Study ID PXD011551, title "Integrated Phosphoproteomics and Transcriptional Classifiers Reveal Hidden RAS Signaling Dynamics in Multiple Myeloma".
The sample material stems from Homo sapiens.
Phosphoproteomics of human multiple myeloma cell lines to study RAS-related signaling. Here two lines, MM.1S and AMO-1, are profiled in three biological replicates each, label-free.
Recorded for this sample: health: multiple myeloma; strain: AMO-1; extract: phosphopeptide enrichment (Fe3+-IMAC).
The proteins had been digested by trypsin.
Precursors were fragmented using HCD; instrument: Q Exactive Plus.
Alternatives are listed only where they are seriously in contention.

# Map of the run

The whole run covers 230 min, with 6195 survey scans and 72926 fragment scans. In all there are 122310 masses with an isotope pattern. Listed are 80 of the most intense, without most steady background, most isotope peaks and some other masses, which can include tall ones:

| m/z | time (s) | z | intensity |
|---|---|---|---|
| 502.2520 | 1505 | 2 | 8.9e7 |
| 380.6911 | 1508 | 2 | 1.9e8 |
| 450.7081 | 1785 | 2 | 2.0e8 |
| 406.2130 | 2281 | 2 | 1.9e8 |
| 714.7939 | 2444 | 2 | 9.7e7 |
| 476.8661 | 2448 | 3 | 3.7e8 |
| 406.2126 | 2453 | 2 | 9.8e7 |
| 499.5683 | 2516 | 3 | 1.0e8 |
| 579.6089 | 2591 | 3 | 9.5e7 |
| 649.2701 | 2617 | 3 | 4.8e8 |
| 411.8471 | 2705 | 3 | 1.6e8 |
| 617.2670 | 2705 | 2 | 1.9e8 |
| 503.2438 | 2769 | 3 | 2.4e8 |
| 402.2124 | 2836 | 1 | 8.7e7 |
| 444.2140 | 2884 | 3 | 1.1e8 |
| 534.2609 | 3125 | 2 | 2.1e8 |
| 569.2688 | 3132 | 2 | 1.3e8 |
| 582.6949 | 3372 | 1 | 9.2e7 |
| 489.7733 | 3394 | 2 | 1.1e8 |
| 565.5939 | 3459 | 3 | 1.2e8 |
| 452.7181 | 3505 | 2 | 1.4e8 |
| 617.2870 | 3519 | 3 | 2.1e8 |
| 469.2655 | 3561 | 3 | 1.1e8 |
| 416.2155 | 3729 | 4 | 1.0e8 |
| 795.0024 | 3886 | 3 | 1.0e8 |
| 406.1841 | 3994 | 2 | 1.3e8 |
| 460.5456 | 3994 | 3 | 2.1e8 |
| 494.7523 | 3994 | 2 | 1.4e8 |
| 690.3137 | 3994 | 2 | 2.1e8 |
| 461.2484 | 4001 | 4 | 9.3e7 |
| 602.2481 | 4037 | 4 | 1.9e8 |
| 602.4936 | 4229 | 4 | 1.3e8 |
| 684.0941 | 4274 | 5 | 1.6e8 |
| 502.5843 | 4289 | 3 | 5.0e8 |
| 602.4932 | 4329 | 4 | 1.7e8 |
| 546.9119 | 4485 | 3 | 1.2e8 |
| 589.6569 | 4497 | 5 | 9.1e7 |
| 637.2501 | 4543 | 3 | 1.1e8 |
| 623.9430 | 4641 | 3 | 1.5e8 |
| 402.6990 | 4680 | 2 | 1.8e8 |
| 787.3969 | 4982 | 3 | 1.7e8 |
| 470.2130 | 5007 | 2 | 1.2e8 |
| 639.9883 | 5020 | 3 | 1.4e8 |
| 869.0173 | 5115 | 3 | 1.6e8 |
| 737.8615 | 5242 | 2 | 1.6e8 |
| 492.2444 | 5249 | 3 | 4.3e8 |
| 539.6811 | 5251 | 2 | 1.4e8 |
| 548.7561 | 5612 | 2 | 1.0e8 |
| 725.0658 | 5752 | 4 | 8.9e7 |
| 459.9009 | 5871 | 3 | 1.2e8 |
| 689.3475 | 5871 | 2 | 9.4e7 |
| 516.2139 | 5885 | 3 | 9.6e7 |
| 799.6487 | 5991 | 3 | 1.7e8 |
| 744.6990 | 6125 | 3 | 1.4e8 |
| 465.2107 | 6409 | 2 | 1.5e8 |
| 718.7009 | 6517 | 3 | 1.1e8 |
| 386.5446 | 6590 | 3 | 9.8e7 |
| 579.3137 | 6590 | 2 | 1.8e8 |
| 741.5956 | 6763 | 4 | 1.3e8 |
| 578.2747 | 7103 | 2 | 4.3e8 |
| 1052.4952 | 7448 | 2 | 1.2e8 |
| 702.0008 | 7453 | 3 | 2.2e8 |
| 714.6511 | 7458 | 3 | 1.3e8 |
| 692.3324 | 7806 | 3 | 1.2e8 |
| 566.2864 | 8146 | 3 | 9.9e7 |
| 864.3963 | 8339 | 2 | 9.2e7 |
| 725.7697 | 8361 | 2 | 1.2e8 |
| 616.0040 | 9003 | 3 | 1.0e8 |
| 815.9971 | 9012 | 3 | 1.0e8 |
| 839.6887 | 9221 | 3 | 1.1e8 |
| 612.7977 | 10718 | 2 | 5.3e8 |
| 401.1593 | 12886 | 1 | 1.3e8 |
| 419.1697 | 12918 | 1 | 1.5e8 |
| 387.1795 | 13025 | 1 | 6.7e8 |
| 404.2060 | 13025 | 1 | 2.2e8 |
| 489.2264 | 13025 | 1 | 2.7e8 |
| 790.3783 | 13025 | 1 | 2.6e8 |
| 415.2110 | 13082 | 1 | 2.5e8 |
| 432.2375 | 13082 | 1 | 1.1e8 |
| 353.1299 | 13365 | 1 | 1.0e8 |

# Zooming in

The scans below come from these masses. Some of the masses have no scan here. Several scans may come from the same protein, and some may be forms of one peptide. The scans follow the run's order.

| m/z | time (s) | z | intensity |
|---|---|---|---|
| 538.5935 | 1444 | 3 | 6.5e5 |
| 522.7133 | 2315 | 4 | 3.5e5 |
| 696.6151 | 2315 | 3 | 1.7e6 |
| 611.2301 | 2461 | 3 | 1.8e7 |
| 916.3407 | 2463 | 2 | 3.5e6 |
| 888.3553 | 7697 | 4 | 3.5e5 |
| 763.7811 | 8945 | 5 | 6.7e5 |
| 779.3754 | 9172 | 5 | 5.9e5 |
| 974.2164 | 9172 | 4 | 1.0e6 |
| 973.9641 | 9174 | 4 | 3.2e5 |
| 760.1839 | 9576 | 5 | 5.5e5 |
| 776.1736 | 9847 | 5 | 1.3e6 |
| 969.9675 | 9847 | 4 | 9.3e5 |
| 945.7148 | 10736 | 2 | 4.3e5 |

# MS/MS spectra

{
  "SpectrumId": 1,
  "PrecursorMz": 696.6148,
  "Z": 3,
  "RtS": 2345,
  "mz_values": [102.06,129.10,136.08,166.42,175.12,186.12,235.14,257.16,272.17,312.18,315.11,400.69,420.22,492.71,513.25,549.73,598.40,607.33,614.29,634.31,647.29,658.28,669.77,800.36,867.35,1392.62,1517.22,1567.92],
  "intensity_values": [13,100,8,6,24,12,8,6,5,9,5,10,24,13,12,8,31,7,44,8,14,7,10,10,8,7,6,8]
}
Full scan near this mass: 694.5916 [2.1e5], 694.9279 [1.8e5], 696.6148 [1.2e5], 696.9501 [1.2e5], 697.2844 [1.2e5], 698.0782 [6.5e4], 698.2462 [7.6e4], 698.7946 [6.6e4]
Top hit: AGKYVDEENS[Phospho]DGETSNHR - 99%
Source protein: Protein KRI1 homolog (KRI1, Q8N9T8)
Peak identities: {"614.29": "y5", "420.22": "b4", "175.12": "y1", "492.71": "y9-98(2+)", "102.06": "imm. E", "186.12": "int. GK", "513.25": "y4", "400.69": "y7(2+)", "800.36": "y7", "312.18": "y2", "549.73": "y10-98(2+)", "136.08": "imm. Y", "634.31": "b6", "867.35": "y15-98(2+)", "257.16": "b3"}

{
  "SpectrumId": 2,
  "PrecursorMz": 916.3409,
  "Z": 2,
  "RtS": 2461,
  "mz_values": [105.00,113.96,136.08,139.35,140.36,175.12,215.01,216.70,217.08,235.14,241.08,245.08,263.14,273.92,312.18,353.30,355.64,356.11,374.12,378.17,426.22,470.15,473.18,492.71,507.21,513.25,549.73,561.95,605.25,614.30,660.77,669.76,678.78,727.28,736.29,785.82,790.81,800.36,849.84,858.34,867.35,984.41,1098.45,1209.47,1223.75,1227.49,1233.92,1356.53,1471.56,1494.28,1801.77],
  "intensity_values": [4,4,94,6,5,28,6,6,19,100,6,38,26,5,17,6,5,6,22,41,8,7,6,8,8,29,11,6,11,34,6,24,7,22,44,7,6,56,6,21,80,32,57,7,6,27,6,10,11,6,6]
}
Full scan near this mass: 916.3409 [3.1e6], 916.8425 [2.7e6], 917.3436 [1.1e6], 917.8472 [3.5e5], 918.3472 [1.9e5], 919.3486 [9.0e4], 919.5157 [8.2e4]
Against scan 1, this peptide measures about 256.16 Da lighter. The peaks in common include that scan's y1, y2, y4, y5 and y7. Shifted by that mass: that scan's b6 to 378.17 (b3 here).
Top hit: YVDEENS[Phospho]DGETSNHR - 99%
Source protein: Protein KRI1 homolog (KRI1, Q8N9T8)
Peak identities: {"235.14": "a2", "136.08": "imm. Y", "867.35": "prec-98(2+)", "1098.45": "y10-98", "800.36": "y7", "736.29": "y13-98(2+)", "378.17": "b3", "245.08": "int. DE", "614.30": "y5", "984.41": "y9-98", "513.25": "y4", "175.12": "y1", "1227.49": "y11-98", "263.14": "b2", "374.12": "int. DEE", "217.08": "int. DE-28", "312.18": "y2", "1471.56": "y13-98", "549.73": "y10-98(2+)", "1356.53": "y12-98", "426.22": "y3", "492.71": "y9-98(2+)", "507.21": "b4", "785.82": "y14-98(2+)", "678.78": "y12-98(2+)"}

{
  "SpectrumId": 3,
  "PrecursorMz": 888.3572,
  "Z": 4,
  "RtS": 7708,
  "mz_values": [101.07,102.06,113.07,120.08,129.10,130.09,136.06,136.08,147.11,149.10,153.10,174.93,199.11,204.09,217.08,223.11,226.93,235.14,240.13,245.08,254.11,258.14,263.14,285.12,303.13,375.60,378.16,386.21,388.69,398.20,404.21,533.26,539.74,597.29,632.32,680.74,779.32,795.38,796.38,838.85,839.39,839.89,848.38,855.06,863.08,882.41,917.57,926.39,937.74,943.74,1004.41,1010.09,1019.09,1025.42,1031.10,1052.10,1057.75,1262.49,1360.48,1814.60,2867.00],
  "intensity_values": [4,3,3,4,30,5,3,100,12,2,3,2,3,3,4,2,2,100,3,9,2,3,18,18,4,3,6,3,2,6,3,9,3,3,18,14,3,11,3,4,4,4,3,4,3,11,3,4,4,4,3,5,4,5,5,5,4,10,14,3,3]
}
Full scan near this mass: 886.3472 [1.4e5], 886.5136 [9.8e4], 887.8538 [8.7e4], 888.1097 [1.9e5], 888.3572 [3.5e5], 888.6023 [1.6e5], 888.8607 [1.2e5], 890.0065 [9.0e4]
Top hit: YVDEENS[Phospho]DGETSNHRLQETS[Phospho]SQSYVEEQK via the M+2 peak - 10%; YVDEENS[Phospho]DGETSNHRLQETSS[Phospho]QSYVEEQK via the M+2 peak - 10%; YVDEENSDGETS[Phospho]NHRLQETS[Phospho]SQSYVEEQK via the M+2 peak - 10%; YVDEENSDGETSNHRLQETS[Phospho]S[Phospho]QSYVEEQK via the M+2 peak - 10%
Source protein: Protein KRI1 homolog (KRI1, Q8N9T8), if the peptide is right
Peak identities (top candidate): {"136.08": "imm. Y", "235.14": "a2", "129.10": "y1-18", "285.12": "int. TSN-18", "632.32": "y5", "263.14": "b2", "147.11": "y1", "882.41": "y7", "795.38": "y6", "533.26": "y4", "245.08": "int. DE", "398.20": "y6(2+)", "378.16": "b3", "130.09": "y1-17", "1057.75": "y26(3+)", "217.08": "int. DE-28", "303.13": "int. TSN", "101.07": "imm. Q", "404.21": "y3", "102.06": "imm. E", "258.14": "y2-17", "386.21": "y3-18"}

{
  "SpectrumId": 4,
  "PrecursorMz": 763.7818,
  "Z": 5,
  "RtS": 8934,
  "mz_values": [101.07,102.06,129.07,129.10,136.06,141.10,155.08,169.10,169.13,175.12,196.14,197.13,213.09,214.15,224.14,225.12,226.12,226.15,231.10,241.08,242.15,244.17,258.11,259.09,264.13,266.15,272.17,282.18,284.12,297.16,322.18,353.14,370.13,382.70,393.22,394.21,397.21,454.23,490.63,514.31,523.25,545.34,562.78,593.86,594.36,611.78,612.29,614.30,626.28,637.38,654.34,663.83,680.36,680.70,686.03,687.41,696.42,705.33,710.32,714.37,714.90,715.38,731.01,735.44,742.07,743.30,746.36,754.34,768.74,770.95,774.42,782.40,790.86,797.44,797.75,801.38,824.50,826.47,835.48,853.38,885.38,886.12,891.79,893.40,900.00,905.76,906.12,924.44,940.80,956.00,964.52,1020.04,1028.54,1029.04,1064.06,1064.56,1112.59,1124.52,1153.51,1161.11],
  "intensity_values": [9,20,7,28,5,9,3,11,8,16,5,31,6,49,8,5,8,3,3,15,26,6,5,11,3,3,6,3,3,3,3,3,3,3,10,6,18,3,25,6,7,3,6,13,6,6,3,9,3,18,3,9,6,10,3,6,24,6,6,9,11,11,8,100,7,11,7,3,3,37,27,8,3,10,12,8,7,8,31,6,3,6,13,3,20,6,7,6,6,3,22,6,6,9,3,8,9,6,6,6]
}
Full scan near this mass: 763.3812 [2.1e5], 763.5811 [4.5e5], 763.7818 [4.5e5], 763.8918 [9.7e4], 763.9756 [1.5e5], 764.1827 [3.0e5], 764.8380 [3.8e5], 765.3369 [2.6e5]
Top hit: QLPALDGSLM[Oxidation]GPES[Phospho]PPAQEEEAPVSPHKKPAPQKR via the M+2 peak - 85%; QLPALDGS[Phospho]LM[Oxidation]GPESPPAQEEEAPVSPHKKPAPQKR via the M+2 peak - 10%
Source protein: Protein KRI1 homolog (KRI1, Q8N9T8)
Peak identities (top candidate): {"735.44": "y13(2+)", "214.15": "a2", "770.95": "y14(2+)", "835.48": "y15(2+)", "197.13": "int. PV", "774.42": "y21(3+)", "242.15": "b2", "490.63": "y13(3+)", "696.42": "y6", "964.52": "y17(2+)", "900.00": "y16(2+)", "102.06": "imm. E", "397.21": "int. PALD", "637.38": "y11(2+)", "175.12": "y1", "241.08": "int. EE-18", "593.86": "y10(2+)", "259.09": "int. EE", "169.10": "int. PA", "393.22": "b4-17", "101.07": "a1", "1112.59": "y20(2+)", "141.10": "int. PA-28", "1029.04": "y18(2+)+i", "782.40": "b8", "169.13": "int. PV-28", "224.14": "b2-18", "826.47": "y15-18(2+)", "226.12": "int. PQ", "1064.56": "y19(2+)+i", "824.50": "y7", "523.25": "int. PPAQE", "742.07": "y20(3+)", "394.21": "int. PPAQ", "514.31": "y14(3+)", "1020.04": "y18-17(2+)", "1161.11": "y21(2+)", "924.44": "y25(3+)", "1028.54": "y18(2+)", "225.12": "b2-17", "258.11": "int. QE", "322.18": "b3-17", "282.18": "int. LPA", "956.00": "y17-17(2+)", "155.08": "int. GP", "231.10": "int. EE-28", "284.12": "int. GPE", "545.34": "y9(2+)", "454.23": "int. PALDG", "1064.06": "y19(2+)", "226.15": "int. KP", "297.16": "int. PAQ", "686.03": "y18(3+)", "266.15": "int. PPA"}

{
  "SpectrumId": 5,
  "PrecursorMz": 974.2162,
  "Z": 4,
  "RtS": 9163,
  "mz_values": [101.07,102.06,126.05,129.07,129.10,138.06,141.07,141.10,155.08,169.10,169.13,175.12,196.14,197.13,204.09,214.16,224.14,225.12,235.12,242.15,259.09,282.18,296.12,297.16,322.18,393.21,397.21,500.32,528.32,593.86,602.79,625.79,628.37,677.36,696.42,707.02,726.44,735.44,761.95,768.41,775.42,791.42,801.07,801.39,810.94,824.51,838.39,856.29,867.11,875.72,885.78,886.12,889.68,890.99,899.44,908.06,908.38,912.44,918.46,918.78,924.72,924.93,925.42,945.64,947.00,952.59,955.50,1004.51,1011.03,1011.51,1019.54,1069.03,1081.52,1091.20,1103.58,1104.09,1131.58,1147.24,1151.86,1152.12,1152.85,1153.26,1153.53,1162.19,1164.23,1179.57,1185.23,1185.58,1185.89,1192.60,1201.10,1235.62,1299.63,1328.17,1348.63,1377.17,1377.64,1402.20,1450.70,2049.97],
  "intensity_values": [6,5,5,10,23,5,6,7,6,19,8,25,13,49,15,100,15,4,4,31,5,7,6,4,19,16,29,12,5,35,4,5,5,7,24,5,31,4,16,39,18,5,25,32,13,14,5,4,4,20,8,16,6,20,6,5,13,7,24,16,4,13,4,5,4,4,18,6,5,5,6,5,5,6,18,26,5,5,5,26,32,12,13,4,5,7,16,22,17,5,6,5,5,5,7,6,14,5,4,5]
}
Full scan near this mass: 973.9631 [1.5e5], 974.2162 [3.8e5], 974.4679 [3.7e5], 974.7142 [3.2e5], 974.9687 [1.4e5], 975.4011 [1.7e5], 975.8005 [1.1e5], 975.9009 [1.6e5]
Top hit: QLPALDGSLM[Oxidation]GPES[Phospho]PPAQEEEAPVS[Phospho]PHKKPAPQKR via the M+1 peak - 99%
Source protein: Protein KRI1 homolog (KRI1, Q8N9T8)
Peak identities: {"214.16": "a2", "197.13": "int. PV", "593.86": "y10(2+)", "726.44": "y13-98(2+)", "242.15": "b2", "397.21": "int. PALD", "1104.09": "y20-98(2+)+i", "1152.12": "y21-98(2+)", "801.07": "y21(3+)", "175.12": "y1", "696.42": "y6", "890.99": "y16-98(2+)", "169.10": "int. PA", "322.18": "b3-17", "775.42": "y13(2+)", "955.50": "y17-98(2+)", "1103.58": "y20-98(2+)", "393.21": "b4-17", "761.95": "y14-98(2+)", "224.14": "b2-18", "824.51": "y7", "810.94": "y14(2+)", "169.13": "int. PV-28", "677.36": "y11(2+)", "141.10": "int. PA-28", "1179.57": "b12-17", "282.18": "int. LPA", "1019.54": "y18-98(2+)", "101.07": "a1", "155.08": "int. GP", "1377.17": "y25-98(2+)", "1201.10": "y21(2+)", "1004.51": "y17(2+)", "528.32": "y4", "1081.52": "b11-18", "628.37": "y11-98(2+)", "102.06": "imm. E", "1192.60": "y21-17(2+)", "259.09": "int. EE", "1235.62": "y22-98(2+)", "952.59": "y8", "235.12": "int. PH", "297.16": "int. PAQ", "225.12": "b2-17", "1450.70": "y26-98(2+)"}

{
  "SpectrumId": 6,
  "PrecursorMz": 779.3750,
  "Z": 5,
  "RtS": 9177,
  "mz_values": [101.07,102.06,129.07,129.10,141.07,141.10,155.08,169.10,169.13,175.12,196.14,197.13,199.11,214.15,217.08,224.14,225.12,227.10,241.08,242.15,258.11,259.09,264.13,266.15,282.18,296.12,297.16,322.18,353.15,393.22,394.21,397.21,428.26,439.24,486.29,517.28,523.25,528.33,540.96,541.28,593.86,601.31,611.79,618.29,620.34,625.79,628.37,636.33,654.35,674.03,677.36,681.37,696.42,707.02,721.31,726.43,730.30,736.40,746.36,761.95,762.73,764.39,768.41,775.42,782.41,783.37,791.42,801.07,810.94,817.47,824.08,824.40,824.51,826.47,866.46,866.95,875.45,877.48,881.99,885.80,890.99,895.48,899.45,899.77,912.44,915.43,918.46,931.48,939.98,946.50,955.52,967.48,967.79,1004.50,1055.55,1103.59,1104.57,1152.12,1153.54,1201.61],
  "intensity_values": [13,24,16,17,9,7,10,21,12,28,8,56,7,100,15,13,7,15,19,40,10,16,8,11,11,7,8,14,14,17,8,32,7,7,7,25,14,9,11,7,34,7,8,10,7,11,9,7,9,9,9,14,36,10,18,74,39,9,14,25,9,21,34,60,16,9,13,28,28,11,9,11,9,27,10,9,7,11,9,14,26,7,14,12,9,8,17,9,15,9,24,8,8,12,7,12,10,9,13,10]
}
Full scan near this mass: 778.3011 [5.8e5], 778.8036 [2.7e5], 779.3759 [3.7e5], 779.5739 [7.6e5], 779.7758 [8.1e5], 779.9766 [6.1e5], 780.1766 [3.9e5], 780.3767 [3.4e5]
Top hit: QLPALDGSLM[Oxidation]GPES[Phospho]PPAQEEEAPVS[Phospho]PHKKPAPQKR - 85%; QLPALDGS[Phospho]LM[Oxidation]GPESPPAQEEEAPVS[Phospho]PHKKPAPQKR - 5%
Source protein: Protein KRI1 homolog (KRI1, Q8N9T8)
Peak identities (top candidate): {"214.15": "a2", "726.43": "y13-98(2+)", "775.42": "y13(2+)", "197.13": "int. PV", "242.15": "b2", "696.42": "y6", "593.86": "y10(2+)", "397.21": "int. PALD", "801.07": "y21(3+)", "810.94": "y14(2+)", "175.12": "y1", "826.47": "y15-98(2+)", "890.99": "y16-98(2+)", "517.28": "y13(3+)", "761.95": "y14-98(2+)", "955.52": "y17-98(2+)", "102.06": "imm. E", "764.39": "b8-18", "169.10": "int. PA", "241.08": "int. EE-18", "393.22": "b4-17", "782.41": "b8", "259.09": "int. EE", "227.10": "int. PE", "939.98": "y16(2+)", "322.18": "b3-17", "523.25": "int. PPAQE", "101.07": "a1", "224.14": "b2-18", "1103.59": "y20-98(2+)", "1004.50": "y17(2+)", "169.13": "int. PV-28", "266.15": "int. PPA", "282.18": "int. LPA", "540.96": "y14(3+)", "877.48": "b9-18", "866.46": "y15-18(2+)", "258.11": "int. QE", "155.08": "int. GP", "677.36": "y11(2+)", "628.37": "y11-98(2+)", "1152.12": "y21-98(2+)", "866.95": "y15-17(2+)", "528.33": "y4", "824.51": "y7", "394.21": "int. PPAQ", "297.16": "int. PAQ", "141.10": "int. PA-28", "199.11": "int. PE-28", "895.48": "b9", "225.12": "b2-17", "620.34": "b6-18"}

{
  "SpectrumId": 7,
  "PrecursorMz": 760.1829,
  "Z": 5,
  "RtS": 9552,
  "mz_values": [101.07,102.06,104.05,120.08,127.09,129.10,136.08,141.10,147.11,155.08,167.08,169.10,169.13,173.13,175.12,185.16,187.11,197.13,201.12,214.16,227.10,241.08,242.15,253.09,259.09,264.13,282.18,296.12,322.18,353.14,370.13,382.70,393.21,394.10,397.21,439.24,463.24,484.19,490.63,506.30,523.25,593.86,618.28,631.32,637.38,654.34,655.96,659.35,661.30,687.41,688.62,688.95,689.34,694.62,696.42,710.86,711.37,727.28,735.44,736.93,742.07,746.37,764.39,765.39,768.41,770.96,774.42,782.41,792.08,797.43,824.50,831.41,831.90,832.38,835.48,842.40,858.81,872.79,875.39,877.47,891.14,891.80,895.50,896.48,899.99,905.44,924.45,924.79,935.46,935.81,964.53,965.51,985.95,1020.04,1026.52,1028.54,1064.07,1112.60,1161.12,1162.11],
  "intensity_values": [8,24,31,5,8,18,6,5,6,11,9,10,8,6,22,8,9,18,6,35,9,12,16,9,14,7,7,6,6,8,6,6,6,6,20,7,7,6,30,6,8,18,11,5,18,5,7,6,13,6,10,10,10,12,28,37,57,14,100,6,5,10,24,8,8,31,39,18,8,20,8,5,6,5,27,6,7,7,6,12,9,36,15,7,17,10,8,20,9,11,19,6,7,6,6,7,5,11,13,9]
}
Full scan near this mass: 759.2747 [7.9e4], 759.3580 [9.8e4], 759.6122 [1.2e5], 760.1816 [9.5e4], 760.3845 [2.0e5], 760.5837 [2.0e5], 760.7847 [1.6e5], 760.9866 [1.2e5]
Compared with scan 6, this peptide measures about 95.96 Da lighter. The peaks in common include that scan's b2, b8, b9, y1, y6, y7 and y10(2+).
Top hit: QLPALDGSLMGPES[Phospho]PPAQEEEAPVSPHKKPAPQKR - 95%
Source protein: Protein KRI1 homolog (KRI1, Q8N9T8)
Peak identities: {"735.44": "y13(2+)", "774.42": "y21(3+)", "214.16": "a2", "104.05": "imm. M", "770.96": "y14(2+)", "490.63": "y13(3+)", "696.42": "y6", "835.48": "y15(2+)", "764.39": "b8-18", "102.06": "imm. E", "175.12": "y1", "924.79": "y25(3+)+i", "397.21": "int. PALD", "964.53": "y17(2+)", "197.13": "int. PV", "593.86": "y10(2+)", "782.41": "b8", "637.38": "y11(2+)", "899.99": "y16(2+)", "242.15": "b2", "895.50": "b9", "259.09": "int. EE", "1161.12": "y21(2+)", "241.08": "int. EE-18", "155.08": "int. GP", "1112.60": "y20(2+)", "905.44": "y24(3+)", "169.10": "int. PA", "187.11": "int. VS", "227.10": "int. PE", "169.13": "int. PV-28", "127.09": "int. GP-28", "523.25": "int. PPAQE", "765.39": "b8-17", "924.45": "y25(3+)", "824.50": "y7", "101.07": "a1", "1028.54": "y18(2+)", "282.18": "int. LPA", "173.13": "int. SL-28", "506.30": "b5-17", "1026.52": "b10", "322.18": "b3-17", "1020.04": "y18-17(2+)", "393.21": "b4-17", "394.10": "int. PES[Phospho]", "201.12": "int. SL", "141.10": "int. PA-28", "742.07": "y20(3+)", "1064.07": "y19(2+)"}

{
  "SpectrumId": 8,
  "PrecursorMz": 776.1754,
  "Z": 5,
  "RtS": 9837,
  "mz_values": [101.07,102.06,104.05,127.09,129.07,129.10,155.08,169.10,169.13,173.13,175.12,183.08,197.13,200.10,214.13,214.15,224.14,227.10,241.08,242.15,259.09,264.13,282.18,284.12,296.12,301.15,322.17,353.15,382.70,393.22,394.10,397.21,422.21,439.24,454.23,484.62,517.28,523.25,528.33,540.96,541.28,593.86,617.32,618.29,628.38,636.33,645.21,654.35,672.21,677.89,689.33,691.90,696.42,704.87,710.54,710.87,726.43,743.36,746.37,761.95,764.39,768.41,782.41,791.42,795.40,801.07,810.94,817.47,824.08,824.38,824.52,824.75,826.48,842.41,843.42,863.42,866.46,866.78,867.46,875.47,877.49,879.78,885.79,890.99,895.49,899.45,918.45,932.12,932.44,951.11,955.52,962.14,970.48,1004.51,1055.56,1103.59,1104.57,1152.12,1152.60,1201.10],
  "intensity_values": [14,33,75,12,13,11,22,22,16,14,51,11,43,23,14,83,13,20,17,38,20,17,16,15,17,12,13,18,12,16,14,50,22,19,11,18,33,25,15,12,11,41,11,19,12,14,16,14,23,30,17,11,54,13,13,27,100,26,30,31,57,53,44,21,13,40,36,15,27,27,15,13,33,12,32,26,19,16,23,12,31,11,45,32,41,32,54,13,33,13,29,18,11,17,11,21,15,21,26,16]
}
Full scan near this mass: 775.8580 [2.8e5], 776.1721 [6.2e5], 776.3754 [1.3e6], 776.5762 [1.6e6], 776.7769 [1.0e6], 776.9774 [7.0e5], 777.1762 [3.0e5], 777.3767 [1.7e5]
Relative to scan 7, the neutral mass is about 79.96 Da heavier. The peaks in common include that scan's b2, b8, b9, y1, y6, y7 and y10(2+). Moved by the same mass, divided by the ion's charge: that scan's y13(3+) to 517.28, y14(2+) to 810.94, y15(2+) to 875.47, y17(2+) to 1004.51, y21(2+) to 1201.10.
Top hit: QLPALDGSLMGPES[Phospho]PPAQEEEAPVS[Phospho]PHKKPAPQKR - 95%; QLPALDGS[Phospho]LMGPESPPAQEEEAPVS[Phospho]PHKKPAPQKR - 5%
Source protein: Protein KRI1 homolog (KRI1, Q8N9T8)
Peak identities (top candidate): {"726.43": "y13-98(2+)", "214.15": "a2", "104.05": "imm. M", "764.39": "b8-18", "696.42": "y6", "175.12": "y1", "397.21": "int. PALD", "782.41": "b8", "197.13": "int. PV", "895.49": "b9", "593.86": "y10(2+)", "801.07": "y21(3+)", "242.15": "b2", "810.94": "y14(2+)", "102.06": "imm. E", "826.48": "y15-98(2+)", "517.28": "y13(3+)", "890.99": "y16-98(2+)", "761.95": "y14-98(2+)", "955.52": "y17-98(2+)", "523.25": "int. PPAQE", "200.10": "int. AQ", "155.08": "int. GP", "169.10": "int. PA", "1152.12": "y21-98(2+)", "1103.59": "y20-98(2+)", "227.10": "int. PE", "259.09": "int. EE", "866.46": "y15-18(2+)", "241.08": "int. EE-18", "1004.51": "y17(2+)", "393.22": "b4-17", "1201.10": "y21(2+)", "169.13": "int. PV-28", "282.18": "int. LPA", "284.12": "int. GPE", "824.52": "y7", "528.33": "y4", "394.10": "int. PES[Phospho]", "101.07": "a1", "932.12": "y24(3+)", "322.17": "b3-17", "951.11": "y25(3+)", "224.14": "b2-18", "540.96": "y14(3+)", "127.09": "int. GP-28", "875.47": "y15(2+)", "628.38": "y11-98(2+)", "454.23": "int. PALDG"}

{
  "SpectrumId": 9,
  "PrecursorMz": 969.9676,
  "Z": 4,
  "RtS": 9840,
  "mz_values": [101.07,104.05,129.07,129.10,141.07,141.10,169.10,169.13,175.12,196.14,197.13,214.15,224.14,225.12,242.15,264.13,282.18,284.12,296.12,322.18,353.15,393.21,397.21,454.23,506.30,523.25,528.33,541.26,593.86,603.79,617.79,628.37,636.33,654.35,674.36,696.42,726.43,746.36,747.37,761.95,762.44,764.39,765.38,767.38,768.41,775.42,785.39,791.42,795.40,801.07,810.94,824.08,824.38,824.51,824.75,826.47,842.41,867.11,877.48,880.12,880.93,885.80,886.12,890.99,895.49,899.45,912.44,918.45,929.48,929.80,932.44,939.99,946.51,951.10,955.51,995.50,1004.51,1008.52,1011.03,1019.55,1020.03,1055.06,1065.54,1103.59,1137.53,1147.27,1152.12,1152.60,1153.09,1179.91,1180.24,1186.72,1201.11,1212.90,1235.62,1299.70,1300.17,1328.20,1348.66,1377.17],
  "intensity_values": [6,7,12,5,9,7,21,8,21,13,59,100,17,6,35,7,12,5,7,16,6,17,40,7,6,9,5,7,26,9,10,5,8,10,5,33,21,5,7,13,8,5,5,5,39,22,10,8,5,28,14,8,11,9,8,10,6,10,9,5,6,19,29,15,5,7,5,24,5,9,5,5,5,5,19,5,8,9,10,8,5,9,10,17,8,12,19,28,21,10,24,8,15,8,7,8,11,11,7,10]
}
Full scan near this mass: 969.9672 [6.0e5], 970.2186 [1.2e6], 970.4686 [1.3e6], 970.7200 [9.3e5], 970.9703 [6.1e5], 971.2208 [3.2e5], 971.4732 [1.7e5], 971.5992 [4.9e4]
The same neutral mass as scan 8, in a different charge state and at about the same time. Recurring here: scan 8's y4, y6, y7, y10(2+), y14(2+), y17(2+), y21(2+) and y21(3+).
Top hit: QLPALDGSLMGPES[Phospho]PPAQEEEAPVS[Phospho]PHKKPAPQKR - 99%
Source protein: Protein KRI1 homolog (KRI1, Q8N9T8)
Peak identities: {"214.15": "a2", "197.13": "int. PV", "397.21": "int. PALD", "242.15": "b2", "696.42": "y6", "801.07": "y21(3+)", "593.86": "y10(2+)", "775.42": "y13(2+)", "726.43": "y13-98(2+)", "175.12": "y1", "169.10": "int. PA", "1152.12": "y21-98(2+)", "955.51": "y17-98(2+)", "1103.59": "y20-98(2+)", "393.21": "b4-17", "224.14": "b2-18", "322.18": "b3-17", "890.99": "y16-98(2+)", "1201.11": "y21(2+)", "810.94": "y14(2+)", "761.95": "y14-98(2+)", "282.18": "int. LPA", "1065.54": "b11-18", "1377.17": "y25-98(2+)", "826.47": "y15-98(2+)", "1008.52": "b10-18", "523.25": "int. PPAQE", "877.48": "b9-18", "1055.06": "y19-98(2+)", "824.51": "y7", "169.13": "int. PV-28", "1004.51": "y17(2+)", "1186.72": "y10", "1019.55": "y18-98(2+)", "1235.62": "y22-98(2+)", "141.10": "int. PA-28", "104.05": "imm. M", "541.26": "int. PALDGS", "1348.66": "y24-98(2+)", "454.23": "int. PALDG", "506.30": "b5-17", "225.12": "b2-17", "101.07": "a1", "895.49": "b9", "628.37": "y11-98(2+)", "284.12": "int. GPE", "939.99": "y16(2+)", "995.50": "y17-18(2+)", "765.38": "b8-17", "764.39": "b8-18", "528.33": "y4"}

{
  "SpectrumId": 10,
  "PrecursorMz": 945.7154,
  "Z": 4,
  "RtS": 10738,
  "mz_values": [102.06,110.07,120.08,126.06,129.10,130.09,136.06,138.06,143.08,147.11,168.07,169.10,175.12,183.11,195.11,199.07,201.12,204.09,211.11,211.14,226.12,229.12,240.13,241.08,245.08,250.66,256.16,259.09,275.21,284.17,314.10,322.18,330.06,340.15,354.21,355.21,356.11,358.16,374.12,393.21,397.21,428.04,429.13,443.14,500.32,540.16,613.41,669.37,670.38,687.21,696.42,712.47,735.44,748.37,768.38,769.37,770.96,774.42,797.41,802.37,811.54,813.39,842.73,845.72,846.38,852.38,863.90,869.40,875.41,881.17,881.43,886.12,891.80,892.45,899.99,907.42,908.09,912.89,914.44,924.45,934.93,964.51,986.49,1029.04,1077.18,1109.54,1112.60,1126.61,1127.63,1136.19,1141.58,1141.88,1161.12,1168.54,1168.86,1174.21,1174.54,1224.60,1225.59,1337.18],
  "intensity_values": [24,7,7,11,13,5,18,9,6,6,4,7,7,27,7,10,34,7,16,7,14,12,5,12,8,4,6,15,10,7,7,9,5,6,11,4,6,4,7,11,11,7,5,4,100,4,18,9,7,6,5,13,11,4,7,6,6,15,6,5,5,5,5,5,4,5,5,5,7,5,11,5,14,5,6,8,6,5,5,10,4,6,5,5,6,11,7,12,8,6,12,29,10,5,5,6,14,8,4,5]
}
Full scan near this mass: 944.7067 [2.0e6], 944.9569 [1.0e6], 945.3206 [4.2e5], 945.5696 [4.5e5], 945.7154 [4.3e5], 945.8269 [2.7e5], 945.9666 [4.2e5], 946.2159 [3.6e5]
Relative to scan 7, the neutral mass is about 17.05 Da lighter. Shared peaks include scan 7's y13(2+), y14(2+), y16(2+), y17(2+), y20(2+), y21(2+), y21(3+) and y25(3+).
Top hit: [Gln->pyro-Glu]-QLPALDGSLMGPES[Phospho]PPAQEEEAPVSPHKKPAPQKR - 75%; [Gln->pyro-Glu]-QLPALDGS[Phospho]LMGPESPPAQEEEAPVSPHKKPAPQKR - 10%
Source protein: Protein KRI1 homolog (KRI1, Q8N9T8)
Peak identities (top candidate): {"102.06": "imm. E", "774.42": "y21(3+)", "735.44": "y13(2+)", "393.21": "b4", "1161.12": "y21(2+)", "924.45": "y25(3+)", "322.18": "b3", "110.07": "imm. H", "1112.60": "y20(2+)", "175.12": "y1", "964.51": "y17(2+)", "770.96": "y14(2+)", "899.99": "y16(2+)", "696.42": "y6", "1337.18": "y25-98(2+)"}

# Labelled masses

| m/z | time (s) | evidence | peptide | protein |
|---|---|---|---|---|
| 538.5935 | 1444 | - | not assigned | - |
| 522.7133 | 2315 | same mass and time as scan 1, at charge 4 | AGKYVDEENS[Phospho]DGETSNHR | KRI1 |
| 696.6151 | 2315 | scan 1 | AGKYVDEENS[Phospho]DGETSNHR | KRI1 |
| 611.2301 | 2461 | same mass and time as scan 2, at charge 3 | YVDEENS[Phospho]DGETSNHR | KRI1 |
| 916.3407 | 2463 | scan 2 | YVDEENS[Phospho]DGETSNHR | KRI1 |
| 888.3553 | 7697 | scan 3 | YVDEENS[Phospho]DGETSNHRLQETS[Phospho]SQSYVEEQK via the M+2 peak (only a guess) | KRI1, if the peptide is right |
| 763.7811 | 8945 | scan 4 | QLPALDGSLM[Oxidation]GPES[Phospho]PPAQEEEAPVSPHKKPAPQKR via the M+2 peak (site uncertain) | KRI1 |
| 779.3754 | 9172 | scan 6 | QLPALDGSLM[Oxidation]GPES[Phospho]PPAQEEEAPVS[Phospho]PHKKPAPQKR (site uncertain) | KRI1 |
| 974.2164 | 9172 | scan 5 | QLPALDGSLM[Oxidation]GPES[Phospho]PPAQEEEAPVS[Phospho]PHKKPAPQKR via the M+1 peak | KRI1 |
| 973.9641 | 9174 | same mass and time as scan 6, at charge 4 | QLPALDGSLM[Oxidation]GPES[Phospho]PPAQEEEAPVS[Phospho]PHKKPAPQKR (site uncertain) | KRI1 |
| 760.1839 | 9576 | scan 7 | QLPALDGSLMGPES[Phospho]PPAQEEEAPVSPHKKPAPQKR | KRI1 |
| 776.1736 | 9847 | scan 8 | QLPALDGSLMGPES[Phospho]PPAQEEEAPVS[Phospho]PHKKPAPQKR (site uncertain) | KRI1 |
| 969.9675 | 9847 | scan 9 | QLPALDGSLMGPES[Phospho]PPAQEEEAPVS[Phospho]PHKKPAPQKR | KRI1 |
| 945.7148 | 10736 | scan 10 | [Gln->pyro-Glu]-QLPALDGSLMGPES[Phospho]PPAQEEEAPVSPHKKPAPQKR (site uncertain) | KRI1 |

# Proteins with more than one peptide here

- Scans 1, 2, 4, 5, 6, 7, 8, 9 and 10: 3 peptides of Protein KRI1 homolog (KRI1, Q8N9T8). These scans cover residues 127-144 and 615-649 of its 703 residues. Scan 3 may belong here too.